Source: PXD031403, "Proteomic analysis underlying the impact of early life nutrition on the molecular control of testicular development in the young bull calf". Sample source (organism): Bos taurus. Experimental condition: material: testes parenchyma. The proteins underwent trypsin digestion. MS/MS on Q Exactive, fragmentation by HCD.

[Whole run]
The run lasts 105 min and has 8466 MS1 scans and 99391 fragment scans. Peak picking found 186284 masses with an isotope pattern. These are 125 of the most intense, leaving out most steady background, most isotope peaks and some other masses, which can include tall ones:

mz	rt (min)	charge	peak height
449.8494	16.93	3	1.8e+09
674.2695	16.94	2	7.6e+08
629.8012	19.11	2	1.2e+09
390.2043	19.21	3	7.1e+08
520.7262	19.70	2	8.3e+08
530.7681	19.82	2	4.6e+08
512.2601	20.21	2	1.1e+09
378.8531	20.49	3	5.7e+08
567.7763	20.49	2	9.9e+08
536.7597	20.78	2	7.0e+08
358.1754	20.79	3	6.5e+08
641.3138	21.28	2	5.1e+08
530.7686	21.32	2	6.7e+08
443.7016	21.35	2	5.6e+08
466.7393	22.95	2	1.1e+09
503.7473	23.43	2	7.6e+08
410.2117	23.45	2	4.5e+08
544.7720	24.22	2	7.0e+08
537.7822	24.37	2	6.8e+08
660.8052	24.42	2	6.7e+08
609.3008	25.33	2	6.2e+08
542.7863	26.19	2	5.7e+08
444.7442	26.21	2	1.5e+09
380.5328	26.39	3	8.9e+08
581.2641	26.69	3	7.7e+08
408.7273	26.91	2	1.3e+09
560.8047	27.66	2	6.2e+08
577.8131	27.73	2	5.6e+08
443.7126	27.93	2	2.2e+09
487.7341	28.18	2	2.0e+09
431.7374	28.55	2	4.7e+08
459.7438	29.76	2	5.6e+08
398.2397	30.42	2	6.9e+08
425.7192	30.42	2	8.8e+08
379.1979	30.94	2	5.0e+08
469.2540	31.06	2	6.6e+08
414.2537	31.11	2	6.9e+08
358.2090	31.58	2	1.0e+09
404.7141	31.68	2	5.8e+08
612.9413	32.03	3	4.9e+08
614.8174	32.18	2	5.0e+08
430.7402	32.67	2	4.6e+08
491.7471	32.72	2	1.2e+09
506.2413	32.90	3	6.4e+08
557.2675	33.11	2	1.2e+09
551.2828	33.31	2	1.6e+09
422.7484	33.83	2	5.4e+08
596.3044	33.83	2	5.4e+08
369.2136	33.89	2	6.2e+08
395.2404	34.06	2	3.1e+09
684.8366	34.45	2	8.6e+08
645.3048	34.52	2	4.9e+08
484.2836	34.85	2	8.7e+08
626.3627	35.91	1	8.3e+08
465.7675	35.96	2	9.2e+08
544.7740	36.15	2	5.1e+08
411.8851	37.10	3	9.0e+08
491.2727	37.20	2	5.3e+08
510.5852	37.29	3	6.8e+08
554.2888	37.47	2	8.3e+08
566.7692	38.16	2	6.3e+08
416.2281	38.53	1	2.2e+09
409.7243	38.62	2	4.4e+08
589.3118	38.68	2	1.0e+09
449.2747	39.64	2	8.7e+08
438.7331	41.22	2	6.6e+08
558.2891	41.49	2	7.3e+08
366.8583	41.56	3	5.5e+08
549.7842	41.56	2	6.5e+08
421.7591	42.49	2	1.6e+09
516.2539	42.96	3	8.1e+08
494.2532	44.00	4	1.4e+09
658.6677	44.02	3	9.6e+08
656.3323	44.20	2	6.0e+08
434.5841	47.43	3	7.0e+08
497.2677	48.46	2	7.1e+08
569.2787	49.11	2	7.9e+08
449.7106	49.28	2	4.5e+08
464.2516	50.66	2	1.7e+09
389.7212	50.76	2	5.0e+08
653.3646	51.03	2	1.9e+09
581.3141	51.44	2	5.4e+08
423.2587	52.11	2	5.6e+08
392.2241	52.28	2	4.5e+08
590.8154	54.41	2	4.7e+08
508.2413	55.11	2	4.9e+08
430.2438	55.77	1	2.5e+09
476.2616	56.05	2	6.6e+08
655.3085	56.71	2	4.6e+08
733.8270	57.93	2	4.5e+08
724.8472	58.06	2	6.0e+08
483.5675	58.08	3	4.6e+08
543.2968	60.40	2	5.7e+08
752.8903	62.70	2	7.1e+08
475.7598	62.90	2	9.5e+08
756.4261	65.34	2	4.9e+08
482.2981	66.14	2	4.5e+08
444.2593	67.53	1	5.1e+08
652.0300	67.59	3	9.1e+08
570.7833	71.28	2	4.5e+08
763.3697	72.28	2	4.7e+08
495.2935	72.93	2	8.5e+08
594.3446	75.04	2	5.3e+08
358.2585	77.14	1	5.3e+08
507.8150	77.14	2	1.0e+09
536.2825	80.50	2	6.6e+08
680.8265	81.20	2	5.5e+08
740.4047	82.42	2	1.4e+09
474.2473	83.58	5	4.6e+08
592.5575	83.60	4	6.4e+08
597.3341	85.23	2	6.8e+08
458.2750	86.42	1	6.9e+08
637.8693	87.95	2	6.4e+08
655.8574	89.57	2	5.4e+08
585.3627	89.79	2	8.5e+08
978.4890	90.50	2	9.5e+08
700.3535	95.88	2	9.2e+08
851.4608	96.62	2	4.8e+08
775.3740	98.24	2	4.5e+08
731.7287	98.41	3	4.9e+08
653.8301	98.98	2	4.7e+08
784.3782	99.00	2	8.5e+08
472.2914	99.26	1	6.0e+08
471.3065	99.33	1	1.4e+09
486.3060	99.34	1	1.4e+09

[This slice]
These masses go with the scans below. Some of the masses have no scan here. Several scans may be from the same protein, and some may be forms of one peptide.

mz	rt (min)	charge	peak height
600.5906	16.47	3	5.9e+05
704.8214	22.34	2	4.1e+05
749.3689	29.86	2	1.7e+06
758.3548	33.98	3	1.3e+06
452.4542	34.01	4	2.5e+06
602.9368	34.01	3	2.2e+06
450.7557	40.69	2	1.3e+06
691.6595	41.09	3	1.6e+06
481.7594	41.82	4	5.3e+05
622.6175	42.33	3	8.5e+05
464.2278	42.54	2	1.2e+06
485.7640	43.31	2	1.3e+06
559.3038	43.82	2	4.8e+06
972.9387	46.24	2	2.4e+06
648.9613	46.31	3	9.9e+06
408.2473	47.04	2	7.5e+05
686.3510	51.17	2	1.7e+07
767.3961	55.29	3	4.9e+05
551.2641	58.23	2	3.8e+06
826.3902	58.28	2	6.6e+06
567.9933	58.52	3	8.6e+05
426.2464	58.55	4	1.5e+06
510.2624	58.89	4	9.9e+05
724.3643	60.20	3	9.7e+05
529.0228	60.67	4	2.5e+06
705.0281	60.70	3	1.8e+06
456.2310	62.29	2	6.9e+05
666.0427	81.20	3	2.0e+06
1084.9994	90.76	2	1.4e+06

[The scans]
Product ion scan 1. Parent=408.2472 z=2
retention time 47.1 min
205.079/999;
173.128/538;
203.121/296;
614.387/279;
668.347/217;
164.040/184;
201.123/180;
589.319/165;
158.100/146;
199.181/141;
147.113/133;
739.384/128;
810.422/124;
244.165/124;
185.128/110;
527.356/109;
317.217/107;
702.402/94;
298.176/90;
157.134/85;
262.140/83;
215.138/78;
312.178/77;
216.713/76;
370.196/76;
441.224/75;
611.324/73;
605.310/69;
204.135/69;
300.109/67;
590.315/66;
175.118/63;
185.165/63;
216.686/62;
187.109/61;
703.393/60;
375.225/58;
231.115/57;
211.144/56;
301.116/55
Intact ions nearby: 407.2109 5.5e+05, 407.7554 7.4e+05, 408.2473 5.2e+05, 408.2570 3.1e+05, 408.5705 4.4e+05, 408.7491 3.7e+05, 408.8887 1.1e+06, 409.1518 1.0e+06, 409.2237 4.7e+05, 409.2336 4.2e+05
Best hit: ILDVLDK, probability 60%; IIDVIDK, probability 30%
From: 14-3-3 protein epsilon (YWHAE, P62261)
Ion assignments (first sequence):
205.079/999 "n/a";
173.128/538 "n/a";
203.121/296 "n/a";
614.387/279 "n/a";
668.347/217 "n/a";
164.040/184 "n/a";
201.123/180 "n/a";
589.319/165 "y5";
158.100/146 "n/a";
199.181/141 "a2";
147.113/133 "y1";
739.384/128 "n/a";
810.422/124 "n/a";
244.165/124 "n/a";
185.128/110 "n/a";
527.356/109 "n/a";
317.217/107 "n/a";
702.402/94 "y6";
298.176/90 "n/a";
157.134/85 "n/a";
262.140/83 "y2";
215.138/78 "n/a";
312.178/77 "n/a";
216.713/76 "n/a";
370.196/76 "n/a";
441.224/75 "n/a";
611.324/73 "n/a";
605.310/69 "n/a";
204.135/69 "n/a";
300.109/67 "n/a";
590.315/66 "n/a";
175.118/63 "n/a";
185.165/63 "n/a";
216.686/62 "n/a";
187.109/61 "n/a";
703.393/60 "n/a";
375.225/58 "y3";
231.115/57 "n/a";
211.144/56 "n/a";
301.116/55 "n/a"
Likely interfering peptide: MVLAAAGGLEHR, charge 3, m/z 408.89; its peaks: y1 175.118, b2 231.115, y2 312.178, y3 441.224, y5 611.324, y6 668.347, y7 739.384, y8 810.422

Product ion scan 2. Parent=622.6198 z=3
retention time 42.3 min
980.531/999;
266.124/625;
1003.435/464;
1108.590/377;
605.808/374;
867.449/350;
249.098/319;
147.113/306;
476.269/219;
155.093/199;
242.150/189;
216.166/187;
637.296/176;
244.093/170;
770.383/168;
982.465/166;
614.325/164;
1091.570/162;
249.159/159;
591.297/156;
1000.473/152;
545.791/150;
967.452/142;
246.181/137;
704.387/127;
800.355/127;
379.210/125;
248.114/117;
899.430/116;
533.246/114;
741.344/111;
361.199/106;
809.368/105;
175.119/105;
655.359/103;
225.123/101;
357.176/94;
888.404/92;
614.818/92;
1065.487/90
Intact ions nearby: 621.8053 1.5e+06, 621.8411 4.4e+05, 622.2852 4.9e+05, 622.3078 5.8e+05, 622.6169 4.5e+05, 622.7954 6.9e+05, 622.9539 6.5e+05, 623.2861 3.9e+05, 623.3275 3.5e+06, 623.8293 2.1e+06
Best hit: EHEGAIYPDNTTDFQK as its M+1 isotope, probability 50%
From: ferroxidase (CP, A0A3Q1NJB1), if the peptide is right
Ion assignments:
980.531/999 "n/a";
266.124/625 "n/a";
1003.435/464 "n/a";
1108.590/377 "n/a";
605.808/374 "n/a";
867.449/350 "n/a";
249.098/319 "b2-H2O";
147.113/306 "y1";
476.269/219 "n/a";
155.093/199 "n/a";
242.150/189 "n/a";
216.166/187 "n/a";
637.296/176 "b6";
244.093/170 "n/a";
770.383/168 "n/a";
982.465/166 "n/a";
614.325/164 "n/a";
1091.570/162 "n/a";
249.159/159 "n/a";
591.297/156 "n/a";
1000.473/152 "n/a";
545.791/150 "n/a";
967.452/142 "n/a";
246.181/137 "n/a";
704.387/127 "n/a";
800.355/127 "b7";
379.210/125 "n/a";
248.114/117 "n/a";
899.430/116 "n/a";
533.246/114 "y9++";
741.344/111 "n/a";
361.199/106 "n/a";
809.368/105 "n/a";
175.119/105 "n/a";
655.359/103 "n/a";
225.123/101 "n/a";
357.176/94 "n/a";
888.404/92 "n/a";
614.818/92 "n/a";
1065.487/90 "y9"

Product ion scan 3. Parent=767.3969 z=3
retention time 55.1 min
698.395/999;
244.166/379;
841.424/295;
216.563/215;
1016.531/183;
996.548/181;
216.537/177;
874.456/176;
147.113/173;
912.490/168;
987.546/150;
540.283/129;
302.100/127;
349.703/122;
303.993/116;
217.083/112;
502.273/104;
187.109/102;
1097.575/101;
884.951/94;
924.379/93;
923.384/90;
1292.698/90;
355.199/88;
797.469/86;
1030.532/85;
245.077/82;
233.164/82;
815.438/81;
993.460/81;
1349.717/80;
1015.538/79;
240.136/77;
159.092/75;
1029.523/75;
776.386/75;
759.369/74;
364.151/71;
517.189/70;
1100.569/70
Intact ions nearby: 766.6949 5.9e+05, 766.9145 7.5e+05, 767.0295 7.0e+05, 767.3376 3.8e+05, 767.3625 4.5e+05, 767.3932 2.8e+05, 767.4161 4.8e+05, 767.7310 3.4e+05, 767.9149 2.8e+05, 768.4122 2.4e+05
Best hit: GVHQGPQAVLSEGQDVPVAGAGAR, probability 90%
From: Solute carrier family 38 member 10 (SLC38A10, A0A3Q1LQW5)
Ion assignments:
698.395/999 "y8";
244.166/379 "n/a";
841.424/295 "b17-H2O++";
216.563/215 "n/a";
1016.531/183 "n/a";
996.548/181 "n/a";
216.537/177 "n/a";
874.456/176 "b9";
147.113/173 "n/a";
912.490/168 "y10";
987.546/150 "b10";
540.283/129 "y12-H2O++";
302.100/127 "n/a";
349.703/122 "y8++";
303.993/116 "n/a";
217.083/112 "SE internal";
502.273/104 "y6";
187.109/102 "n/a";
1097.575/101 "y12";
884.951/94 "n/a";
924.379/93 "n/a";
923.384/90 "n/a";
1292.698/90 "n/a";
355.199/88 "n/a";
797.469/86 "y9";
1030.532/85 "n/a";
245.077/82 "n/a";
233.164/82 "n/a";
815.438/81 "n/a";
993.460/81 "n/a";
1349.717/80 "n/a";
1015.538/79 "n/a";
240.136/77 "n/a";
159.092/75 "n/a";
1029.523/75 "n/a";
776.386/75 "n/a";
759.369/74 "n/a";
364.151/71 "n/a";
517.189/70 "n/a";
1100.569/70 "n/a"

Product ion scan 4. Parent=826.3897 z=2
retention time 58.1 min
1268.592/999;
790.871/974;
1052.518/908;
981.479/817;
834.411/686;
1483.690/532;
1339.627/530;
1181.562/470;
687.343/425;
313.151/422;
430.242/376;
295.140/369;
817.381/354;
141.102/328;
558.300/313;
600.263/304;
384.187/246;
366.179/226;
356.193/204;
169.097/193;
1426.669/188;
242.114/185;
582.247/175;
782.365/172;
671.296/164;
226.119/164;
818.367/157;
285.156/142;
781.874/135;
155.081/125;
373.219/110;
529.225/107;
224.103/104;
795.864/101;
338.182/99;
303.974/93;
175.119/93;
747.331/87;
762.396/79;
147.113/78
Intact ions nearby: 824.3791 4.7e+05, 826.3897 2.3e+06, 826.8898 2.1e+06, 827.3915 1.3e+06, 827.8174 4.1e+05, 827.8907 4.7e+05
Best hit: APGSASEAFFEQGPTR, probability 99%
From: ferroxidase (CP, A0A3Q1NJB1)
Ion assignments:
1268.592/999 "y11";
790.871/974 "y15++";
1052.518/908 "y9";
981.479/817 "y8";
834.411/686 "y7";
1483.690/532 "y14";
1339.627/530 "y12";
1181.562/470 "y10";
687.343/425 "y6";
313.151/422 "b4";
430.242/376 "y4";
295.140/369 "b4-H2O";
817.381/354 "parent-H2O++";
141.102/328 "a2";
558.300/313 "y5";
600.263/304 "b7";
384.187/246 "b5";
366.179/226 "b5-H2O";
356.193/204 "y3-NH3";
169.097/193 "b2";
1426.669/188 "y13";
242.114/185 "PGS internal";
582.247/175 "b7-H2O";
782.365/172 "y15-NH3++";
671.296/164 "b8";
226.119/164 "b3";
818.367/157 "b9";
285.156/142 "a4";
781.874/135 "n/a";
155.081/125 "PG internal";
373.219/110 "y3";
529.225/107 "PGSASE internal";
224.103/104 "PGS-H2O internal";
795.864/101 "n/a";
338.182/99 "n/a";
303.974/93 "n/a";
175.119/93 "y1";
747.331/87 "n/a";
762.396/79 "n/a";
147.113/78 "n/a"

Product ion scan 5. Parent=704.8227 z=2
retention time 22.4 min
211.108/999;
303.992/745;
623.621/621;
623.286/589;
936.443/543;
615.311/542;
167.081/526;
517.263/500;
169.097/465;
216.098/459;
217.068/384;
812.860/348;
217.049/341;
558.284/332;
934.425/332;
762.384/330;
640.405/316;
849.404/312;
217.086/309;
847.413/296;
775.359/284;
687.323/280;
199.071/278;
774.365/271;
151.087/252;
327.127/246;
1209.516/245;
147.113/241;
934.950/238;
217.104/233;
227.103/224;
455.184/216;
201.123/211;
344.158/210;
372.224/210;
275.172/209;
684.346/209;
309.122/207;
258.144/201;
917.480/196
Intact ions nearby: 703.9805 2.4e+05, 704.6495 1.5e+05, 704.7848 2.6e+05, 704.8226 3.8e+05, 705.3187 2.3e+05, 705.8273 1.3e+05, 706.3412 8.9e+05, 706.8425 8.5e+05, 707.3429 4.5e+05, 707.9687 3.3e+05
Best hit: ESQQSSFGPGEQK, probability 99%
From: ALF transcription elongation factor 4 (AFF4, E1BCF6)
Ion assignments:
211.108/999 "n/a";
303.992/745 "n/a";
623.621/621 "n/a";
623.286/589 "n/a";
936.443/543 "y9";
615.311/542 "y6";
167.081/526 "n/a";
517.263/500 "n/a";
169.097/465 "n/a";
216.098/459 "n/a";
217.068/384 "n/a";
812.860/348 "n/a";
217.049/341 "n/a";
558.284/332 "y5";
934.425/332 "n/a";
762.384/330 "y7";
640.405/316 "n/a";
849.404/312 "y8";
217.086/309 "b2";
847.413/296 "n/a";
775.359/284 "n/a";
687.323/280 "n/a";
199.071/278 "b2-H2O";
774.365/271 "n/a";
151.087/252 "n/a";
327.127/246 "b3-H2O";
1209.516/245 "n/a";
147.113/241 "y1";
934.950/238 "n/a";
217.104/233 "n/a";
227.103/224 "n/a";
455.184/216 "b4-H2O";
201.123/211 "n/a";
344.158/210 "SQQ internal";
372.224/210 "n/a";
275.172/209 "y2";
684.346/209 "n/a";
309.122/207 "n/a";
258.144/201 "y2-NH3";
917.480/196 "n/a"

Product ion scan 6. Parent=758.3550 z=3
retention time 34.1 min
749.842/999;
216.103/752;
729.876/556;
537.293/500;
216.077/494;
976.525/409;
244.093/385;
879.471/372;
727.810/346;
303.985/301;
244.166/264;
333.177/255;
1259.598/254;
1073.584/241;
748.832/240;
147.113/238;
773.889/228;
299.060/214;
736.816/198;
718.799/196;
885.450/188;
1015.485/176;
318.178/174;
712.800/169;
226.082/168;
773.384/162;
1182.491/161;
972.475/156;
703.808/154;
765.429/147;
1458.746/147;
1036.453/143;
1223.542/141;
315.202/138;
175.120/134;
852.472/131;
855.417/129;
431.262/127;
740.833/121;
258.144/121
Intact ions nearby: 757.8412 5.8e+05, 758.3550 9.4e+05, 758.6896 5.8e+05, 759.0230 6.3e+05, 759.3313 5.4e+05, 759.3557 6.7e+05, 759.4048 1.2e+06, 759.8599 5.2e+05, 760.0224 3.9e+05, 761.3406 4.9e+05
Best hit: NEGTYYSPSGSGPPPSGSHVAPK, probability 90%
From: ferroxidase (CP, A0A3Q1NJB1)
Ion assignments:
749.842/999 "n/a";
216.103/752 "n/a";
729.876/556 "y16++";
537.293/500 "y11++";
216.077/494 "n/a";
976.525/409 "y10";
244.093/385 "b2";
879.471/372 "y9";
727.810/346 "n/a";
303.985/301 "n/a";
244.166/264 "y2";
333.177/255 "n/a";
1259.598/254 "n/a";
1073.584/241 "y11";
748.832/240 "n/a";
147.113/238 "y1";
773.889/228 "y17++ 13C";
299.060/214 "n/a";
736.816/198 "n/a";
718.799/196 "n/a";
885.450/188 "n/a";
1015.485/176 "y21++";
318.178/174 "n/a";
712.800/169 "n/a";
226.082/168 "b2-H2O";
773.384/162 "y17++";
1182.491/161 "b12-H2O";
972.475/156 "n/a";
703.808/154 "n/a";
765.429/147 "n/a";
1458.746/147 "y16";
1036.453/143 "n/a";
1223.542/141 "n/a";
315.202/138 "y3";
175.120/134 "n/a";
852.472/131 "n/a";
855.417/129 "n/a";
431.262/127 "n/a";
740.833/121 "n/a";
258.144/121 "n/a"

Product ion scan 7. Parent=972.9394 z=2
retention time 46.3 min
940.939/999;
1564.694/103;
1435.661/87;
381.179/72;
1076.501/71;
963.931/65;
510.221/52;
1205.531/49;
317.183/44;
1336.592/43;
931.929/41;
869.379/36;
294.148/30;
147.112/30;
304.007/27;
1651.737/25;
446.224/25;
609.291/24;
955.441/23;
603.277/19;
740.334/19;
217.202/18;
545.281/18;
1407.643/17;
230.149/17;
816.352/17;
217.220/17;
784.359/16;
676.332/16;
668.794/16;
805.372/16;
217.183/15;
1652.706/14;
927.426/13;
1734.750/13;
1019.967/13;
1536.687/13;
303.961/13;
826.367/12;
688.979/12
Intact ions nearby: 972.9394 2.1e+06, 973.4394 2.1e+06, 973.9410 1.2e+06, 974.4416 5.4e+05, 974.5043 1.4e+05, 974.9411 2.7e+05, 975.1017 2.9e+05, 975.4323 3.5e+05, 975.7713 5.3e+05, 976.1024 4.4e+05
Best hit: LAEQAERYDEMVESM[Oxidation]K, probability 99%
From: 14-3-3 protein epsilon (YWHAE, P62261)
Ion assignments:
940.939/999 "parent-CH4SO++";
1564.694/103 "b13";
1435.661/87 "b12";
381.179/72 "y3";
1076.501/71 "b9";
963.931/65 "parent-H2O++";
510.221/52 "y4";
1205.531/49 "b10";
317.183/44 "y3-CH4SO";
1336.592/43 "b11";
931.929/41 "n/a";
869.379/36 "y7";
294.148/30 "y2";
147.112/30 "y1";
304.007/27 "n/a";
1651.737/25 "b14";
446.224/25 "y4-CH4SO";
609.291/24 "y5";
955.441/23 "n/a";
603.277/19 "b10++";
740.334/19 "y6";
217.202/18 "n/a";
545.281/18 "n/a";
1407.643/17 "n/a";
230.149/17 "y2-CH4SO";
816.352/17 "y13++";
217.220/17 "n/a";
784.359/16 "y13-CH4SO++";
676.332/16 "y6-CH4SO";
668.794/16 "b11++";
805.372/16 "y7-CH4SO";
217.183/15 "n/a";
1652.706/14 "n/a";
927.426/13 "n/a";
1734.750/13 "n/a";
1019.967/13 "n/a";
1536.687/13 "n/a";
303.961/13 "n/a";
826.367/12 "b14++";
688.979/12 "n/a"

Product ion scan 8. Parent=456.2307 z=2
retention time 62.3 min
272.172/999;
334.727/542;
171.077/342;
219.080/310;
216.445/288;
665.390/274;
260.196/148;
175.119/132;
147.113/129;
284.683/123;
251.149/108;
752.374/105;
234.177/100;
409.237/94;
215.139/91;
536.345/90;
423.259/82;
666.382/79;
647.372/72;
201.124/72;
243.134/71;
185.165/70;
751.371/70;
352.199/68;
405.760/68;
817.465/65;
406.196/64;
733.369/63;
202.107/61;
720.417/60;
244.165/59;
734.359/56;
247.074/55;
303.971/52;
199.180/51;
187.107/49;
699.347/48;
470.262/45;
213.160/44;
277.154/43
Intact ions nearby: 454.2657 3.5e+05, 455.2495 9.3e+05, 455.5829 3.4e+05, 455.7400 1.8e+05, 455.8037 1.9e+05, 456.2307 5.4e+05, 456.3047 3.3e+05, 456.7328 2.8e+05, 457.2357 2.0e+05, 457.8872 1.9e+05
Best hit: DMELYLK, probability 99%
From: TBC1 domain family member 13 (TBC1D13, A0AAA9SJI3)
Ion assignments:
272.172/999 "n/a";
334.727/542 "n/a";
171.077/342 "n/a";
219.080/310 "a2";
216.445/288 "n/a";
665.390/274 "y5";
260.196/148 "y2";
175.119/132 "n/a";
147.113/129 "y1";
284.683/123 "n/a";
251.149/108 "n/a";
752.374/105 "n/a";
234.177/100 "n/a";
409.237/94 "n/a";
215.139/91 "n/a";
536.345/90 "y4";
423.259/82 "y3";
666.382/79 "n/a";
647.372/72 "y5-H2O";
201.124/72 "n/a";
243.134/71 "n/a";
185.165/70 "n/a";
751.371/70 "n/a";
352.199/68 "n/a";
405.760/68 "n/a";
817.465/65 "n/a";
406.196/64 "ELY internal";
733.369/63 "n/a";
202.107/61 "n/a";
720.417/60 "n/a";
244.165/59 "n/a";
734.359/56 "n/a";
247.074/55 "b2";
303.971/52 "n/a";
199.180/51 "n/a";
187.107/49 "n/a";
699.347/48 "n/a";
470.262/45 "n/a";
213.160/44 "n/a";
277.154/43 "n/a"

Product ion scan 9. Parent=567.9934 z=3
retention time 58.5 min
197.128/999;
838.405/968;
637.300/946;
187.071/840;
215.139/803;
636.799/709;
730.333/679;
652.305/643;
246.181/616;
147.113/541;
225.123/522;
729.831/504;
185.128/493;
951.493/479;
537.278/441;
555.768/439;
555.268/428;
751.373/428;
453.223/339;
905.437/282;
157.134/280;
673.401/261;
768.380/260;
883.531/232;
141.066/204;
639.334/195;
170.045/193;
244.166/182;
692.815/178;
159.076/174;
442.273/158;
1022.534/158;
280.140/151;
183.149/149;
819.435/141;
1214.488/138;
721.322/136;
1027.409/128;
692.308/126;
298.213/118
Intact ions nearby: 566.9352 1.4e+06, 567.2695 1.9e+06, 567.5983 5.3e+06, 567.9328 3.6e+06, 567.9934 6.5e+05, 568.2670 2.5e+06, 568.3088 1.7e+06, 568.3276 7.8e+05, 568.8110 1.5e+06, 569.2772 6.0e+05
Best hit: AAHPLSIEPIGVRVDK, probability 90%
From: ferroxidase (CP, A0A3Q1NJB1)
Ion assignments:
197.128/999 "n/a";
838.405/968 "n/a";
637.300/946 "n/a";
187.071/840 "n/a";
215.139/803 "n/a";
636.799/709 "n/a";
730.333/679 "n/a";
652.305/643 "n/a";
246.181/616 "n/a";
147.113/541 "y1";
225.123/522 "n/a";
729.831/504 "n/a";
185.128/493 "n/a";
951.493/479 "n/a";
537.278/441 "n/a";
555.768/439 "n/a";
555.268/428 "n/a";
751.373/428 "n/a";
453.223/339 "n/a";
905.437/282 "n/a";
157.134/280 "n/a";
673.401/261 "y6";
768.380/260 "n/a";
883.531/232 "y8";
141.066/204 "n/a";
639.334/195 "n/a";
170.045/193 "n/a";
244.166/182 "n/a";
692.815/178 "n/a";
159.076/174 "n/a";
442.273/158 "y8++";
1022.534/158 "n/a";
280.140/151 "b3";
183.149/149 "n/a";
819.435/141 "b8";
1214.488/138 "n/a";
721.322/136 "n/a";
1027.409/128 "n/a";
692.308/126 "n/a";
298.213/118 "n/a"
Likely interfering peptide: LALSVDGAYAR, charge 2, m/z 568.31; its peaks: b2 185.128, b3 298.213, y5 537.278, y6 652.305, y7 751.373, y8 838.405, y9 951.493

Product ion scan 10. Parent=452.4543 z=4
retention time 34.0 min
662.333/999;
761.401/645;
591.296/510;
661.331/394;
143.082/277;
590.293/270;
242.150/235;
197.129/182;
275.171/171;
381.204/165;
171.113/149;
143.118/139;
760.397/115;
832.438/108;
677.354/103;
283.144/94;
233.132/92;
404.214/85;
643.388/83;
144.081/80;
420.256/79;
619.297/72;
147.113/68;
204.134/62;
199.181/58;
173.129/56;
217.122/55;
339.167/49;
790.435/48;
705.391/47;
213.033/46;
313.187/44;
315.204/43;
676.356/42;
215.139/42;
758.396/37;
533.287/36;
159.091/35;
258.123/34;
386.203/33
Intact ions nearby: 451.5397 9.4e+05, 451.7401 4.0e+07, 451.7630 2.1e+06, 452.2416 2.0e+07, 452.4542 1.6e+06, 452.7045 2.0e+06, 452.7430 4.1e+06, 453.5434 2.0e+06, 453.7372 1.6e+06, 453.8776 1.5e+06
Best hit: YFDGSGGNNHAVEHFR, probability 60%
From: Ubiquitin carboxyl-terminal hydrolase (USP5, F1N3P2), if the peptide is right
Ion assignments:
662.333/999 "n/a";
761.401/645 "n/a";
591.296/510 "n/a";
661.331/394 "n/a";
143.082/277 "n/a";
590.293/270 "n/a";
242.150/235 "n/a";
197.129/182 "n/a";
275.171/171 "n/a";
381.204/165 "n/a";
171.113/149 "n/a";
143.118/139 "n/a";
760.397/115 "n/a";
832.438/108 "n/a";
677.354/103 "n/a";
283.144/94 "a2";
233.132/92 "n/a";
404.214/85 "n/a";
643.388/83 "n/a";
144.081/80 "n/a";
420.256/79 "n/a";
619.297/72 "y11++";
147.113/68 "n/a";
204.134/62 "n/a";
199.181/58 "n/a";
173.129/56 "n/a";
217.122/55 "n/a";
339.167/49 "n/a";
790.435/48 "n/a";
705.391/47 "n/a";
213.033/46 "n/a";
313.187/44 "n/a";
315.204/43 "n/a";
676.356/42 "n/a";
215.139/42 "n/a";
758.396/37 "y6";
533.287/36 "n/a";
159.091/35 "n/a";
258.123/34 "n/a";
386.203/33 "n/a"

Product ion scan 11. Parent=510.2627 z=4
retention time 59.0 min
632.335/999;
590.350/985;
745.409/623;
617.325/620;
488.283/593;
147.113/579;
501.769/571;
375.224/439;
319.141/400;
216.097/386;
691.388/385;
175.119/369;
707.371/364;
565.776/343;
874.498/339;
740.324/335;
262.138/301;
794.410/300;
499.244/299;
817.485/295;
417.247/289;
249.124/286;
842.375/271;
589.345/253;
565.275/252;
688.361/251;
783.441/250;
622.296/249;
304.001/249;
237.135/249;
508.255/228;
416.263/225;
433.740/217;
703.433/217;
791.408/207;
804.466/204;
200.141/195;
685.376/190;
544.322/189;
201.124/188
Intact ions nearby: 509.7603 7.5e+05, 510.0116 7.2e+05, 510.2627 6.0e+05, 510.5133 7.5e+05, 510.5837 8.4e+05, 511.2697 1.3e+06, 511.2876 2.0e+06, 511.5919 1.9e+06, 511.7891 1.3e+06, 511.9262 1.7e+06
Best hit: ELHHLQEQNLSNAFLDK as its M+2 isotope, probability 90%
From: ferroxidase (CP, A0A3Q1NJB1)
Ion assignments:
632.335/999 "n/a";
590.350/985 "n/a";
745.409/623 "n/a";
617.325/620 "n/a";
488.283/593 "n/a";
147.113/579 "y1";
501.769/571 "n/a";
375.224/439 "y3";
319.141/400 "n/a";
216.097/386 "n/a";
691.388/385 "n/a";
175.119/369 "n/a";
707.371/364 "y6";
565.776/343 "b9++ 13C";
874.498/339 "n/a";
740.324/335 "n/a";
262.138/301 "y2";
794.410/300 "y7";
499.244/299 "b4-H2O";
817.485/295 "n/a";
417.247/289 "n/a";
249.124/286 "n/a";
842.375/271 "n/a";
589.345/253 "n/a";
565.275/252 "b9++";
688.361/251 "n/a";
783.441/250 "n/a";
622.296/249 "n/a";
304.001/249 "n/a";
237.135/249 "n/a";
508.255/228 "b8++";
416.263/225 "n/a";
433.740/217 "n/a";
703.433/217 "n/a";
791.408/207 "n/a";
804.466/204 "n/a";
200.141/195 "n/a";
685.376/190 "n/a";
544.322/189 "n/a";
201.124/188 "n/a"

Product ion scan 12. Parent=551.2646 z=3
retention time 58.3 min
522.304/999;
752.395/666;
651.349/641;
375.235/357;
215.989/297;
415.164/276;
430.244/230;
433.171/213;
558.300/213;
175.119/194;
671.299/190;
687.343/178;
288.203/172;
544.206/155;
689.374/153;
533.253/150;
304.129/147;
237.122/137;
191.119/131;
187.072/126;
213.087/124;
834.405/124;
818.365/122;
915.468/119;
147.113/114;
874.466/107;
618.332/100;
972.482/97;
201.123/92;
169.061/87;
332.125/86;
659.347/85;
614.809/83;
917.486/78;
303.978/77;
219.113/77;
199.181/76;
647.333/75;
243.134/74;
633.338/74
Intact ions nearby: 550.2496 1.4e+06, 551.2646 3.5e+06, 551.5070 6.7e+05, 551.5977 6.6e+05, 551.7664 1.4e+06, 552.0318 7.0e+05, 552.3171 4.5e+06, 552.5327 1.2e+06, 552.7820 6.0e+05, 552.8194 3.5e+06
The same neutral mass as scan 4, in a different charge state and at about the same time. Recurring here: scan 4's b8, b9, y1, y4, y5, y6 and y7.
Best hit: APGSASEAFFEQGPTR, probability 90%
From: ferroxidase (CP, A0A3Q1NJB1)
Ion assignments:
522.304/999 "n/a";
752.395/666 "n/a";
651.349/641 "n/a";
375.235/357 "n/a";
215.989/297 "n/a";
415.164/276 "n/a";
430.244/230 "y4";
433.171/213 "n/a";
558.300/213 "y5";
175.119/194 "y1";
671.299/190 "b8";
687.343/178 "y6";
288.203/172 "n/a";
544.206/155 "n/a";
689.374/153 "n/a";
533.253/150 "n/a";
304.129/147 "n/a";
237.122/137 "n/a";
191.119/131 "n/a";
187.072/126 "n/a";
213.087/124 "n/a";
834.405/124 "y7";
818.365/122 "b9";
915.468/119 "n/a";
147.113/114 "n/a";
874.466/107 "n/a";
618.332/100 "n/a";
972.482/97 "n/a";
201.123/92 "n/a";
169.061/87 "n/a";
332.125/86 "n/a";
659.347/85 "n/a";
614.809/83 "n/a";
917.486/78 "n/a";
303.978/77 "n/a";
219.113/77 "n/a";
199.181/76 "n/a";
647.333/75 "n/a";
243.134/74 "n/a";
633.338/74 "n/a"
Likely interfering peptide: EGYTEFSLR, charge 2, m/z 551.26; its peaks: b2 187.072, y2 288.203, y3 375.235, y4 522.304, y5 651.349, y6 752.395, y8 972.482

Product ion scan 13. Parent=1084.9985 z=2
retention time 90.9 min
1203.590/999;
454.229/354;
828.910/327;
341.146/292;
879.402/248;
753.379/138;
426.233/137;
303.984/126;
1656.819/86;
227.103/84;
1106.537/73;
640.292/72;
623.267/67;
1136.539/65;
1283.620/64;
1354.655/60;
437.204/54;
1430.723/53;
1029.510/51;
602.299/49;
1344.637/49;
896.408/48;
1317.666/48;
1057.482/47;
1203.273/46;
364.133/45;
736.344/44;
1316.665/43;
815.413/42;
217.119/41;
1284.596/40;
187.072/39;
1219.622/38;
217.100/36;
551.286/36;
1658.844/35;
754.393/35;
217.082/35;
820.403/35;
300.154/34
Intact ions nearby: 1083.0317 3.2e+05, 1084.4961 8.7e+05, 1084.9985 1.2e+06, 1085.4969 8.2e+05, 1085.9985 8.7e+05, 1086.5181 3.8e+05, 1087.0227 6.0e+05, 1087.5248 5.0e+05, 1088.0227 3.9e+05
Best hit: MYSVNGYAFGSLPGLSM[Oxidation]C[Carbamidomethyl]AK, probability 60%
From: ferroxidase (CP, A0A3Q1NJB1), if the peptide is right
Ion assignments:
1203.590/999 "n/a";
454.229/354 "n/a";
828.910/327 "n/a";
341.146/292 "n/a";
879.402/248 "y8";
753.379/138 "n/a";
426.233/137 "n/a";
303.984/126 "n/a";
1656.819/86 "n/a";
227.103/84 "n/a";
1106.537/73 "n/a";
640.292/72 "n/a";
623.267/67 "n/a";
1136.539/65 "y11";
1283.620/64 "y12";
1354.655/60 "y13";
437.204/54 "n/a";
1430.723/53 "n/a";
1029.510/51 "n/a";
602.299/49 "n/a";
1344.637/49 "n/a";
896.408/48 "n/a";
1317.666/48 "n/a";
1057.482/47 "n/a";
1203.273/46 "n/a";
364.133/45 "b3-H2O";
736.344/44 "n/a";
1316.665/43 "n/a";
815.413/42 "y8-CH4SO";
217.119/41 "n/a";
1284.596/40 "n/a";
187.072/39 "n/a";
1219.622/38 "y12-CH4SO";
217.100/36 "n/a";
551.286/36 "n/a";
1658.844/35 "n/a";
754.393/35 "n/a";
217.082/35 "n/a";
820.403/35 "n/a";
300.154/34 "n/a"

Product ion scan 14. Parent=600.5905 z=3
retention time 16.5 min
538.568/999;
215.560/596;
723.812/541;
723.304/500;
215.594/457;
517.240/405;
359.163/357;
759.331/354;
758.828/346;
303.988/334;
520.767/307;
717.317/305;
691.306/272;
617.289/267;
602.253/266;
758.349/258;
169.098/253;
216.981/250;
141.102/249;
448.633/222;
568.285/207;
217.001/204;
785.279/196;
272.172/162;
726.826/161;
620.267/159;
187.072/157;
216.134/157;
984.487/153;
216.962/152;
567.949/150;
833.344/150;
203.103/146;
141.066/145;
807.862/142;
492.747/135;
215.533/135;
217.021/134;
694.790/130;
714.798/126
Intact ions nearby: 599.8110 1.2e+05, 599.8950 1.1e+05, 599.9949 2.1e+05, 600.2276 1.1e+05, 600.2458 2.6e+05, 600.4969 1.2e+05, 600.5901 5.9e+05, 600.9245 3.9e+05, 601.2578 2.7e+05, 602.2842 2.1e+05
Best hit: ADPAGGQGGQQGGHMEM[Oxidation]R, probability 45%; ADPAGGQGGQQGGHM[Oxidation]EMR, probability 45%
From: Solute carrier family 38 member 10 (SLC38A10, A0A3Q1LQW5)
Ion assignments (first sequence):
538.568/999 "y16+++";
215.560/596 "n/a";
723.812/541 "y14++ 13C";
723.304/500 "y14++";
215.594/457 "n/a";
517.240/405 "n/a";
359.163/357 "n/a";
759.331/354 "y15++ 13C";
758.828/346 "y15++";
303.988/334 "n/a";
520.767/307 "n/a";
717.317/305 "n/a";
691.306/272 "y14-CH4SO++";
617.289/267 "n/a";
602.253/266 "y11++";
758.349/258 "n/a";
169.098/253 "n/a";
216.981/250 "n/a";
141.102/249 "n/a";
448.633/222 "n/a";
568.285/207 "n/a";
217.001/204 "n/a";
785.279/196 "n/a";
272.172/162 "n/a";
726.826/161 "y15-CH4SO++";
620.267/159 "n/a";
187.072/157 "b2";
216.134/157 "n/a";
984.487/153 "n/a";
216.962/152 "n/a";
567.949/150 "n/a";
833.344/150 "y7";
203.103/146 "n/a";
141.066/145 "n/a";
807.862/142 "n/a";
492.747/135 "n/a";
215.533/135 "n/a";
217.021/134 "n/a";
694.790/130 "y13++";
714.798/126 "y14-NH3++"

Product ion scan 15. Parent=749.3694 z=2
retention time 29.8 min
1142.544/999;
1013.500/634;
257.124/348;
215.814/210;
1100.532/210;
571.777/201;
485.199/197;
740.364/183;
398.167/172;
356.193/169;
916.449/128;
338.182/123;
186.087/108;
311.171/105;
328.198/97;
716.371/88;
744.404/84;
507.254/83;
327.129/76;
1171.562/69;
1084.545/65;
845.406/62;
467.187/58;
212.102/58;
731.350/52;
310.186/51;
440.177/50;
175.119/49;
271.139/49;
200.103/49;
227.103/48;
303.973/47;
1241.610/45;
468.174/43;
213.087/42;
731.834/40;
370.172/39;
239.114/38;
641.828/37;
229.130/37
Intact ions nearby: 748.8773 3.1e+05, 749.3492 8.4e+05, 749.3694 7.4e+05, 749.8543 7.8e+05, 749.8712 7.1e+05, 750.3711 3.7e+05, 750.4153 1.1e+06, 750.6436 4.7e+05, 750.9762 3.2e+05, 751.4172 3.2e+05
Best hit: QGAVPEAEGAGVQER, probability 98%
From: Solute carrier family 38 member 10 (SLC38A10, A0A3Q1LQW5)
Ion assignments:
1142.544/999 "y11";
1013.500/634 "n/a";
257.124/348 "b3";
215.814/210 "n/a";
1100.532/210 "n/a";
571.777/201 "y11++";
485.199/197 "n/a";
740.364/183 "parent-H2O++";
398.167/172 "n/a";
356.193/169 "b4";
916.449/128 "y9";
338.182/123 "b4-H2O";
186.087/108 "b2";
311.171/105 "n/a";
328.198/97 "a4";
716.371/88 "y7";
744.404/84 "n/a";
507.254/83 "n/a";
327.129/76 "n/a";
1171.562/69 "n/a";
1084.545/65 "n/a";
845.406/62 "y8";
467.187/58 "n/a";
212.102/58 "n/a";
731.350/52 "n/a";
310.186/51 "n/a";
440.177/50 "n/a";
175.119/49 "y1";
271.139/49 "n/a";
200.103/49 "n/a";
227.103/48 "PE internal";
303.973/47 "n/a";
1241.610/45 "y12";
468.174/43 "n/a";
213.087/42 "n/a";
731.834/40 "n/a";
370.172/39 "n/a";
239.114/38 "b3-H2O";
641.828/37 "n/a";
229.130/37 "a3"
Likely interfering peptide: DPNASPGDAGEQAIR, charge 2, m/z 749.35; its peaks: b2 213.087, b3 327.129, b4 398.167, b5 485.199, y7 744.404, y10 1013.500, y11 1100.532, y12 1171.562

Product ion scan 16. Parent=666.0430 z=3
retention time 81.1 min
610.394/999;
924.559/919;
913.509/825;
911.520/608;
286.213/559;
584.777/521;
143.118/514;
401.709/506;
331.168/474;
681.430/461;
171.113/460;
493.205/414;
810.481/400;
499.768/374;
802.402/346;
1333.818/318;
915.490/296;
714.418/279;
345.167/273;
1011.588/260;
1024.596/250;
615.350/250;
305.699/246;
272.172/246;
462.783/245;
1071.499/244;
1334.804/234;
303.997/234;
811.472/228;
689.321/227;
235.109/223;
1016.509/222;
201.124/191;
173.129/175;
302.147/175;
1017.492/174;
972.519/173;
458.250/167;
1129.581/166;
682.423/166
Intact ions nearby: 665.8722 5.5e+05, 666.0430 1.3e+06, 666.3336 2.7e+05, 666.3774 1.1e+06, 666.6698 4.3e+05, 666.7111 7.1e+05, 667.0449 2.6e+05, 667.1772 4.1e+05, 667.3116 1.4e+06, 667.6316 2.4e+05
Best hit: unassigned

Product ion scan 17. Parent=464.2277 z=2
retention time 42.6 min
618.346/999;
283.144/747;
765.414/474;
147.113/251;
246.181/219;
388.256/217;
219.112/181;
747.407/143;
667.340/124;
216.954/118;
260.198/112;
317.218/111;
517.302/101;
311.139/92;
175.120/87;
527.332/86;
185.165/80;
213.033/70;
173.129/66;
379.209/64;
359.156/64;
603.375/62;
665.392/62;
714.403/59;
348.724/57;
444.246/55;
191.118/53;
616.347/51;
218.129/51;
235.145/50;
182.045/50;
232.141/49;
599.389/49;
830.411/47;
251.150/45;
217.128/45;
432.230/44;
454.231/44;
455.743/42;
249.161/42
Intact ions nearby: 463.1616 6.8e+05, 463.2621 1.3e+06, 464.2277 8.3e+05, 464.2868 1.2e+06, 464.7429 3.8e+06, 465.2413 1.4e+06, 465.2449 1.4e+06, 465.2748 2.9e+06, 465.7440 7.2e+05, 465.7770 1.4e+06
Against scan 8, the neutral mass is about 15.99 Da heavier. The peaks in common include that scan's y1, y2 and y5.
Best hit: DM[Oxidation]ELYLK, probability 90%
From: TBC1 domain family member 13 (TBC1D13, A0AAA9SJI3)
Ion assignments:
618.346/999 "n/a";
283.144/747 "n/a";
765.414/474 "n/a";
147.113/251 "y1";
246.181/219 "n/a";
388.256/217 "n/a";
219.112/181 "n/a";
747.407/143 "n/a";
667.340/124 "n/a";
216.954/118 "n/a";
260.198/112 "y2";
317.218/111 "n/a";
517.302/101 "n/a";
311.139/92 "n/a";
175.120/87 "n/a";
527.332/86 "n/a";
185.165/80 "n/a";
213.033/70 "n/a";
173.129/66 "n/a";
379.209/64 "n/a";
359.156/64 "n/a";
603.375/62 "n/a";
665.392/62 "y5";
714.403/59 "n/a";
348.724/57 "n/a";
444.246/55 "n/a";
191.118/53 "n/a";
616.347/51 "n/a";
218.129/51 "n/a";
235.145/50 "n/a";
182.045/50 "n/a";
232.141/49 "n/a";
599.389/49 "n/a";
830.411/47 "n/a";
251.150/45 "n/a";
217.128/45 "n/a";
432.230/44 "parent-CH4SO++";
454.231/44 "n/a";
455.743/42 "n/a";
249.161/42 "n/a"

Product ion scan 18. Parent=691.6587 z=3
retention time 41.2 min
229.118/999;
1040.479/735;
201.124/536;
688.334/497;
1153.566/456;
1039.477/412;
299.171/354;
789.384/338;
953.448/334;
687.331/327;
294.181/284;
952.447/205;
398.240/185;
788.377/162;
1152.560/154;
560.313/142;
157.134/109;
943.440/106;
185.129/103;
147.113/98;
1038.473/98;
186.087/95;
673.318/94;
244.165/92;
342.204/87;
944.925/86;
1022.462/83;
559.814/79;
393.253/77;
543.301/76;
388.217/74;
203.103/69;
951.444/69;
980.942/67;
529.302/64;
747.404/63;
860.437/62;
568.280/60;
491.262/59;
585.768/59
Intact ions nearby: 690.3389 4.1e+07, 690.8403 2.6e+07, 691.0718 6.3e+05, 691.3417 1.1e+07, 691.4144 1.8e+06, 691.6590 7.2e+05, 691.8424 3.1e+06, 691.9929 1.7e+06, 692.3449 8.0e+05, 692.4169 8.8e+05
Best hit: LAEQAERYDEMVESM[Oxidation]KK, probability 30%; LAEQAERYDEM[Oxidation]VESMKK, probability 30%
From: 14-3-3 protein epsilon (YWHAE, P62261), if the peptide is right
Ion assignments (first sequence):
229.118/999 "n/a";
1040.479/735 "n/a";
201.124/536 "n/a";
688.334/497 "n/a";
1153.566/456 "n/a";
1039.477/412 "n/a";
299.171/354 "n/a";
789.384/338 "n/a";
953.448/334 "n/a";
687.331/327 "n/a";
294.181/284 "n/a";
952.447/205 "n/a";
398.240/185 "n/a";
788.377/162 "n/a";
1152.560/154 "n/a";
560.313/142 "n/a";
157.134/109 "a2";
943.440/106 "n/a";
185.129/103 "b2";
147.113/98 "y1";
1038.473/98 "n/a";
186.087/95 "n/a";
673.318/94 "n/a";
244.165/92 "n/a";
342.204/87 "n/a";
944.925/86 "y15++";
1022.462/83 "n/a";
559.814/79 "n/a";
393.253/77 "n/a";
543.301/76 "n/a";
388.217/74 "n/a";
203.103/69 "n/a";
951.444/69 "n/a";
980.942/67 "n/a";
529.302/64 "n/a";
747.404/63 "n/a";
860.437/62 "n/a";
568.280/60 "n/a";
491.262/59 "y4-H2O";
585.768/59 "n/a"
Likely interfering peptide: VEISYTPSDGSPK, charge 2, m/z 690.34; its peaks: b2 229.118, y2 244.165, b3 342.204, y4 388.217, y7 687.331, y8 788.377, y9 951.444, y10 1038.473

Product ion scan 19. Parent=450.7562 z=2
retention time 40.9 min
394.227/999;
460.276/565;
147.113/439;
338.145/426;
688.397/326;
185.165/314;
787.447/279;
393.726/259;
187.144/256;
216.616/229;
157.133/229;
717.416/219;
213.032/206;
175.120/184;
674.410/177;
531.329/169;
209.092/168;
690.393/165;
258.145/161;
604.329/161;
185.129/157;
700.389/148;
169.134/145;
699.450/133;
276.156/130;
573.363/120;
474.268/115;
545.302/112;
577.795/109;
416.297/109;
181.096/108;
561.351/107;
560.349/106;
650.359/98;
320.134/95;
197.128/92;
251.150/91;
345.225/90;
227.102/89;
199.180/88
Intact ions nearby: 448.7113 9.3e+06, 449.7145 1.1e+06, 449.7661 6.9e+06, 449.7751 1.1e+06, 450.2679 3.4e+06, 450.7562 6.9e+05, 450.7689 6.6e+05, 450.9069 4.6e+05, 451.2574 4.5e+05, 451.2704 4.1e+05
Best hit: EPTIALEK, probability 99%
From: TBC1 domain family member 13 (TBC1D13, A0AAA9SJI3)
Ion assignments:
394.227/999 "n/a";
460.276/565 "y4";
147.113/439 "y1";
338.145/426 "n/a";
688.397/326 "n/a";
185.165/314 "n/a";
787.447/279 "n/a";
393.726/259 "n/a";
187.144/256 "n/a";
216.616/229 "n/a";
157.133/229 "n/a";
717.416/219 "n/a";
213.032/206 "n/a";
175.120/184 "n/a";
674.410/177 "y6";
531.329/169 "n/a";
209.092/168 "b2-H2O";
690.393/165 "n/a";
258.145/161 "y2-H2O";
604.329/161 "n/a";
185.129/157 "n/a";
700.389/148 "n/a";
169.134/145 "n/a";
699.450/133 "n/a";
276.156/130 "y2";
573.363/120 "y5";
474.268/115 "n/a";
545.302/112 "n/a";
577.795/109 "n/a";
416.297/109 "n/a";
181.096/108 "n/a";
561.351/107 "n/a";
560.349/106 "n/a";
650.359/98 "n/a";
320.134/95 "n/a";
197.128/92 "n/a";
251.150/91 "n/a";
345.225/90 "n/a";
227.102/89 "b2";
199.180/88 "n/a"

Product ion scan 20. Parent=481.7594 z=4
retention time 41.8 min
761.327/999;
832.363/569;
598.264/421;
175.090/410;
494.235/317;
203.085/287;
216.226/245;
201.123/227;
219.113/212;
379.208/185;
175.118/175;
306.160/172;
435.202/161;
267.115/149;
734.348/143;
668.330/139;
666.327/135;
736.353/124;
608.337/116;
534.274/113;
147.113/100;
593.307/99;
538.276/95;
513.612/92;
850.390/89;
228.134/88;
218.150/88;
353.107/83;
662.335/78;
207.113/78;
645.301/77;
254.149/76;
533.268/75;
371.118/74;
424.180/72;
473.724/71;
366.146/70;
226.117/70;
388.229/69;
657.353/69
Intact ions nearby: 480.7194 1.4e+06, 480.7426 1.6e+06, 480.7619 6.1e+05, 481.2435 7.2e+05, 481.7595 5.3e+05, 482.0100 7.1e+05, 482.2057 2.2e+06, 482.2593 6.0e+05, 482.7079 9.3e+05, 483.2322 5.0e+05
Best hit: SGVAAPQAQVVLHQPEHR, probability 90%
From: Solute carrier family 38 member 10 (SLC38A10, A0A3Q1LQW5)
Ion assignments:
761.327/999 "n/a";
832.363/569 "n/a";
598.264/421 "n/a";
175.090/410 "n/a";
494.235/317 "n/a";
203.085/287 "n/a";
216.226/245 "n/a";
201.123/227 "n/a";
219.113/212 "n/a";
379.208/185 "n/a";
175.118/175 "y1";
306.160/172 "y7+++";
435.202/161 "n/a";
267.115/149 "n/a";
734.348/143 "n/a";
668.330/139 "n/a";
666.327/135 "y5";
736.353/124 "n/a";
608.337/116 "n/a";
534.274/113 "n/a";
147.113/100 "n/a";
593.307/99 "b7-H2O";
538.276/95 "y4";
513.612/92 "y13+++";
850.390/89 "n/a";
228.134/88 "n/a";
218.150/88 "n/a";
353.107/83 "n/a";
662.335/78 "n/a";
207.113/78 "n/a";
645.301/77 "n/a";
254.149/76 "n/a";
533.268/75 "n/a";
371.118/74 "n/a";
424.180/72 "n/a";
473.724/71 "n/a";
366.146/70 "n/a";
226.117/70 "b3-H2O";
388.229/69 "n/a";
657.353/69 "y11++"
Likely interfering peptide: MAYYEMR, charge 2, m/z 482.21; its peaks: b2 203.085, b3 366.146, y3 435.202, y4 598.264, y5 761.327, y6 832.363

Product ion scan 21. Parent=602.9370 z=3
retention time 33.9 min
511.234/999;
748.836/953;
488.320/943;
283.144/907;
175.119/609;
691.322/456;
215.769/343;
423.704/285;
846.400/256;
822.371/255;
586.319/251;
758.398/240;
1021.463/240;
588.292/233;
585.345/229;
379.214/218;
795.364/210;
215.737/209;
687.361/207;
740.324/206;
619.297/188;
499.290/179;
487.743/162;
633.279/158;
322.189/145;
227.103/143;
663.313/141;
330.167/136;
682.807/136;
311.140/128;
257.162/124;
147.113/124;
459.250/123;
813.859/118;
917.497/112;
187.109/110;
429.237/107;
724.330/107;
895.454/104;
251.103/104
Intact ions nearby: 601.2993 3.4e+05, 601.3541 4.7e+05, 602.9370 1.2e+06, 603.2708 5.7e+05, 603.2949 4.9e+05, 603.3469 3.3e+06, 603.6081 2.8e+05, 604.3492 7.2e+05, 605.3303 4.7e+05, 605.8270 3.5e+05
Best hit: YFDGSGGNNHAVEHFR, probability 99%
From: Ubiquitin carboxyl-terminal hydrolase (USP5, F1N3P2)
Ion assignments:
511.234/999 "n/a";
748.836/953 "y14++";
488.320/943 "n/a";
283.144/907 "a2";
175.119/609 "y1";
691.322/456 "y13++";
215.769/343 "n/a";
423.704/285 "n/a";
846.400/256 "n/a";
822.371/255 "y15++";
586.319/251 "n/a";
758.398/240 "y6";
1021.463/240 "n/a";
588.292/233 "y4";
585.345/229 "n/a";
379.214/218 "n/a";
795.364/210 "n/a";
215.737/209 "n/a";
687.361/207 "y5";
740.324/206 "y14-NH3++";
619.297/188 "y11++";
499.290/179 "n/a";
487.743/162 "n/a";
633.279/158 "n/a";
322.189/145 "y2";
227.103/143 "n/a";
663.313/141 "n/a";
330.167/136 "n/a";
682.807/136 "y13-NH3++";
311.140/128 "b2";
257.162/124 "n/a";
147.113/124 "n/a";
459.250/123 "y3";
813.859/118 "y15-NH3++";
917.497/112 "n/a";
187.109/110 "n/a";
429.237/107 "n/a";
724.330/107 "n/a";
895.454/104 "y7";
251.103/104 "n/a"

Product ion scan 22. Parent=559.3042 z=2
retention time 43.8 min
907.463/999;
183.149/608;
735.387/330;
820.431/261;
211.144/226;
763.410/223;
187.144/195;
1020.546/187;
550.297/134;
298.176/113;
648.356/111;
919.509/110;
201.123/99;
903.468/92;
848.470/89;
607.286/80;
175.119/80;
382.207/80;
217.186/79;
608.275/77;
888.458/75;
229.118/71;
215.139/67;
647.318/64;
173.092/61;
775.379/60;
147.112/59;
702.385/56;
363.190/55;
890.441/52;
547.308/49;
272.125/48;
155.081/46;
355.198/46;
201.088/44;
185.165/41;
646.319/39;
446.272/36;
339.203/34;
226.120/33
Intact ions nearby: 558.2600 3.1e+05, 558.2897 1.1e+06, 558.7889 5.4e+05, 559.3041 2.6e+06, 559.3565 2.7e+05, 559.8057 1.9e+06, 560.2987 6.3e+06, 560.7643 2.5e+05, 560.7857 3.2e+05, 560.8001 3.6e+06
Best hit: PLSGPGYTGIR, probability 99%
From: Ubiquitin carboxyl-terminal hydrolase (USP5, F1N3P2)
Ion assignments:
907.463/999 "y9";
183.149/608 "a2";
735.387/330 "n/a";
820.431/261 "y8";
211.144/226 "b2";
763.410/223 "y7";
187.144/195 "n/a";
1020.546/187 "y10";
550.297/134 "parent-H2O++";
298.176/113 "b3";
648.356/111 "n/a";
919.509/110 "n/a";
201.123/99 "LS internal";
903.468/92 "n/a";
848.470/89 "n/a";
607.286/80 "n/a";
175.119/80 "y1";
382.207/80 "y7++";
217.186/79 "n/a";
608.275/77 "n/a";
888.458/75 "n/a";
229.118/71 "n/a";
215.139/67 "n/a";
647.318/64 "n/a";
173.092/61 "n/a";
775.379/60 "n/a";
147.112/59 "n/a";
702.385/56 "n/a";
363.190/55 "n/a";
890.441/52 "y9-NH3";
547.308/49 "n/a";
272.125/48 "n/a";
155.081/46 "GP internal";
355.198/46 "b4";
201.088/44 "n/a";
185.165/41 "n/a";
646.319/39 "n/a";
446.272/36 "y4";
339.203/34 "n/a";
226.120/33 "n/a"

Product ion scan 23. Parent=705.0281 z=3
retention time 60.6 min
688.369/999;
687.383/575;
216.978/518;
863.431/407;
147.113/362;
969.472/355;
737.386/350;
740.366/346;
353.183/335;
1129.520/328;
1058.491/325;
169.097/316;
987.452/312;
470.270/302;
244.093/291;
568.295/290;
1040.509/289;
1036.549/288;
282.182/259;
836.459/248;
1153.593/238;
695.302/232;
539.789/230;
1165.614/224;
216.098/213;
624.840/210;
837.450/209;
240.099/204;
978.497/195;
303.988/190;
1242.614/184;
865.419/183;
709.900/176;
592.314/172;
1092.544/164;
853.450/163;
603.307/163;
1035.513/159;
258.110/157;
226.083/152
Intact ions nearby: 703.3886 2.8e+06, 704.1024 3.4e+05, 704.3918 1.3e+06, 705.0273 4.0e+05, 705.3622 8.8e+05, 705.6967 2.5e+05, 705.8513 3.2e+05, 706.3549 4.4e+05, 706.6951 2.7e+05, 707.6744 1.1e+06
Best hit: GEEEHLGILGPQLHANVGDK, probability 90%
From: ferroxidase (CP, A0A3Q1NJB1)
Ion assignments:
688.369/999 "n/a";
687.383/575 "n/a";
216.978/518 "n/a";
863.431/407 "n/a";
147.113/362 "y1";
969.472/355 "n/a";
737.386/350 "n/a";
740.366/346 "y7";
353.183/335 "n/a";
1129.520/328 "n/a";
1058.491/325 "n/a";
169.097/316 "n/a";
987.452/312 "n/a";
470.270/302 "n/a";
244.093/291 "n/a";
568.295/290 "y11++";
1040.509/289 "n/a";
1036.549/288 "n/a";
282.182/259 "n/a";
836.459/248 "n/a";
1153.593/238 "n/a";
695.302/232 "b6";
539.789/230 "y10++";
1165.614/224 "n/a";
216.098/213 "n/a";
624.840/210 "y12++";
837.450/209 "n/a";
240.099/204 "n/a";
978.497/195 "b9";
303.988/190 "n/a";
1242.614/184 "b12-H2O";
865.419/183 "b8";
709.900/176 "y14++";
592.314/172 "n/a";
1092.544/164 "n/a";
853.450/163 "y8";
603.307/163 "y6";
1035.513/159 "b10";
258.110/157 "n/a";
226.083/152 "n/a"

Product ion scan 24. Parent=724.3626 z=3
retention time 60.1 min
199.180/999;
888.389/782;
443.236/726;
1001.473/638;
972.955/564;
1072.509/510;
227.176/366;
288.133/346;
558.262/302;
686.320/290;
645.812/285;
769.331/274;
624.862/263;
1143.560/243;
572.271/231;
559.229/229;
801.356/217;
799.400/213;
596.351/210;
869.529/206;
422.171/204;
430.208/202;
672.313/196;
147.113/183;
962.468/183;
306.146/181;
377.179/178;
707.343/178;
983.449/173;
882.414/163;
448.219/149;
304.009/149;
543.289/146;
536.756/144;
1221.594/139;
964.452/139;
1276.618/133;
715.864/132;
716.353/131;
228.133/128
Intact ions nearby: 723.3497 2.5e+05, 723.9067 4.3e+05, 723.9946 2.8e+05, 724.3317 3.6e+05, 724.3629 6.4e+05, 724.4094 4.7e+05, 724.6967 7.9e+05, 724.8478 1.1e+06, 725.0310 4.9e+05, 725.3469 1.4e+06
Best hit: LISVDTEHSNIYLQN[Deamidated]GPNR, probability 90%
From: ferroxidase (CP, A0A3Q1NJB1)
Ion assignments:
199.180/999 "a2";
888.389/782 "n/a";
443.236/726 "y4";
1001.473/638 "n/a";
972.955/564 "y17++";
1072.509/510 "n/a";
227.176/366 "b2";
288.133/346 "n/a";
558.262/302 "y5";
686.320/290 "y6";
645.812/285 "n/a";
769.331/274 "n/a";
624.862/263 "n/a";
1143.560/243 "n/a";
572.271/231 "n/a";
559.229/229 "n/a";
801.356/217 "n/a";
799.400/213 "y7";
596.351/210 "n/a";
869.529/206 "n/a";
422.171/204 "n/a";
430.208/202 "n/a";
672.313/196 "n/a";
147.113/183 "n/a";
962.468/183 "y8";
306.146/181 "n/a";
377.179/178 "n/a";
707.343/178 "y12++";
983.449/173 "n/a";
882.414/163 "n/a";
448.219/149 "n/a";
304.009/149 "n/a";
543.289/146 "n/a";
536.756/144 "n/a";
1221.594/139 "n/a";
964.452/139 "y17-NH3++";
1276.618/133 "y11";
715.864/132 "n/a";
716.353/131 "n/a";
228.133/128 "n/a"

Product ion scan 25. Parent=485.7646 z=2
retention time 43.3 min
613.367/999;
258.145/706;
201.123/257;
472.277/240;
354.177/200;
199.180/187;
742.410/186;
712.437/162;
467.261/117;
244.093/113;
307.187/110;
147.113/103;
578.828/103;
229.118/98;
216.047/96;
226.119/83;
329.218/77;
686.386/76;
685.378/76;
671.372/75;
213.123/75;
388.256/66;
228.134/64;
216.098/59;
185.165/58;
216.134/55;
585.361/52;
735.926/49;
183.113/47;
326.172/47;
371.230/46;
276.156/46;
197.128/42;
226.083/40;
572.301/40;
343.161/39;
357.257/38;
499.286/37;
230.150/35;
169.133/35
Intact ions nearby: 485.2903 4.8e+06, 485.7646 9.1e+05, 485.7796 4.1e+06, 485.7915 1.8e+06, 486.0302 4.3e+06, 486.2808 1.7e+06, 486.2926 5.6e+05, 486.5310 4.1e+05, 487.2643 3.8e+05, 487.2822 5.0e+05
Best hit: DLAAENPIK, probability 90%
From: Mitochondrial chaperone BCS1 (BCS1L, Q5E9H5)
Ion assignments:
613.367/999 "n/a";
258.145/706 "n/a";
201.123/257 "a2";
472.277/240 "n/a";
354.177/200 "n/a";
199.180/187 "n/a";
742.410/186 "y7";
712.437/162 "n/a";
467.261/117 "n/a";
244.093/113 "n/a";
307.187/110 "n/a";
147.113/103 "y1";
578.828/103 "n/a";
229.118/98 "b2";
216.047/96 "n/a";
226.119/83 "n/a";
329.218/77 "n/a";
686.386/76 "n/a";
685.378/76 "n/a";
671.372/75 "y6";
213.123/75 "n/a";
388.256/66 "n/a";
228.134/64 "n/a";
216.098/59 "n/a";
185.165/58 "n/a";
216.134/55 "n/a";
585.361/52 "n/a";
735.926/49 "n/a";
183.113/47 "n/a";
326.172/47 "n/a";
371.230/46 "n/a";
276.156/46 "n/a";
197.128/42 "n/a";
226.083/40 "n/a";
572.301/40 "n/a";
343.161/39 "n/a";
357.257/38 "n/a";
499.286/37 "n/a";
230.150/35 "n/a";
169.133/35 "n/a"

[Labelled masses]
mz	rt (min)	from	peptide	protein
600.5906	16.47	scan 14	ADPAGGQGGQQGGHMEM[Oxidation]R (site uncertain)	SLC38A10
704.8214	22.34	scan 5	ESQQSSFGPGEQK	AFF4
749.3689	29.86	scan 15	QGAVPEAEGAGVQER	SLC38A10
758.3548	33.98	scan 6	NEGTYYSPSGSGPPPSGSHVAPK	ferroxidase (A0A3Q1NJB1)
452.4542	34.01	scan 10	YFDGSGGNNHAVEHFR (uncertain)	USP5, if the peptide is right
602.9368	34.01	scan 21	YFDGSGGNNHAVEHFR	USP5
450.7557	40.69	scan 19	EPTIALEK	TBC1D13
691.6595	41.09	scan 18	LAEQAERYDEMVESM[Oxidation]KK (only a guess)	YWHAE, if the peptide is right
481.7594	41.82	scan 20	SGVAAPQAQVVLHQPEHR	SLC38A10
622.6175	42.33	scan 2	EHEGAIYPDNTTDFQK as its M+1 isotope (uncertain)	ferroxidase (A0A3Q1NJB1), if the peptide is right
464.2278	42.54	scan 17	DM[Oxidation]ELYLK	TBC1D13
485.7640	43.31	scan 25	DLAAENPIK	BCS1L
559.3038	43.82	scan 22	PLSGPGYTGIR	USP5
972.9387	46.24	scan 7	LAEQAERYDEMVESM[Oxidation]K	YWHAE
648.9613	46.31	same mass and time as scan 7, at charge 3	LAEQAERYDEMVESM[Oxidation]K	YWHAE
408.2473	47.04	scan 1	ILDVLDK (I or L uncertain)	YWHAE
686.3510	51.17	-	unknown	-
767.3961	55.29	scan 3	GVHQGPQAVLSEGQDVPVAGAGAR	SLC38A10
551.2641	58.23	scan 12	APGSASEAFFEQGPTR	ferroxidase (A0A3Q1NJB1)
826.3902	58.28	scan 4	APGSASEAFFEQGPTR	ferroxidase (A0A3Q1NJB1)
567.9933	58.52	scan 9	AAHPLSIEPIGVRVDK	ferroxidase (A0A3Q1NJB1)
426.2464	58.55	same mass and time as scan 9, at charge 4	AAHPLSIEPIGVRVDK	ferroxidase (A0A3Q1NJB1)
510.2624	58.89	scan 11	ELHHLQEQNLSNAFLDK as its M+2 isotope	ferroxidase (A0A3Q1NJB1)
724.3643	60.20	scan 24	LISVDTEHSNIYLQN[Deamidated]GPNR	ferroxidase (A0A3Q1NJB1)
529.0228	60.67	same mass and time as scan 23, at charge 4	GEEEHLGILGPQLHANVGDK	ferroxidase (A0A3Q1NJB1)
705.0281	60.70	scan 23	GEEEHLGILGPQLHANVGDK	ferroxidase (A0A3Q1NJB1)
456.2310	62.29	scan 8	DMELYLK	TBC1D13
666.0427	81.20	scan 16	unknown	-
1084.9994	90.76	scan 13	MYSVNGYAFGSLPGLSM[Oxidation]C[Carbamidomethyl]AK (uncertain)	ferroxidase (A0A3Q1NJB1), if the peptide is right

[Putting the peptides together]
- Scans 1 and 7: 2 peptides of 14-3-3 protein epsilon (YWHAE, P62261). These scans cover residues 13-28 and 100-106 of its 255 residues. Scan 18 may belong here too.
- Scans 3, 14, 15 and 20: 4 peptides of Solute carrier family 38 member 10 (SLC38A10, A0A3Q1LQW5). These scans cover residues 590-613, 830-844 and 926-961 of its 1089 residues.
- Scans 4, 6, 9, 11, 12, 23 and 24: 6 peptides of ferroxidase (CP, A0A3Q1NJB1). These scans cover residues 44-62, 399-414, 468-483, 485-507, 749-765 and 795-814 of its 1060 residues. Scans 2 and 13 may belong here too.
- Scans 8, 17 and 19: 2 peptides of TBC1 domain family member 13 (TBC1D13, A0AAA9SJI3). These scans cover residues 96-103 and 376-382 of its 477 residues.
- Scans 21 and 22: 2 peptides of Ubiquitin carboxyl-terminal hydrolase (USP5, F1N3P2). These scans cover residues 223-238 and 319-329 of its 858 residues. Scan 10 may belong here too.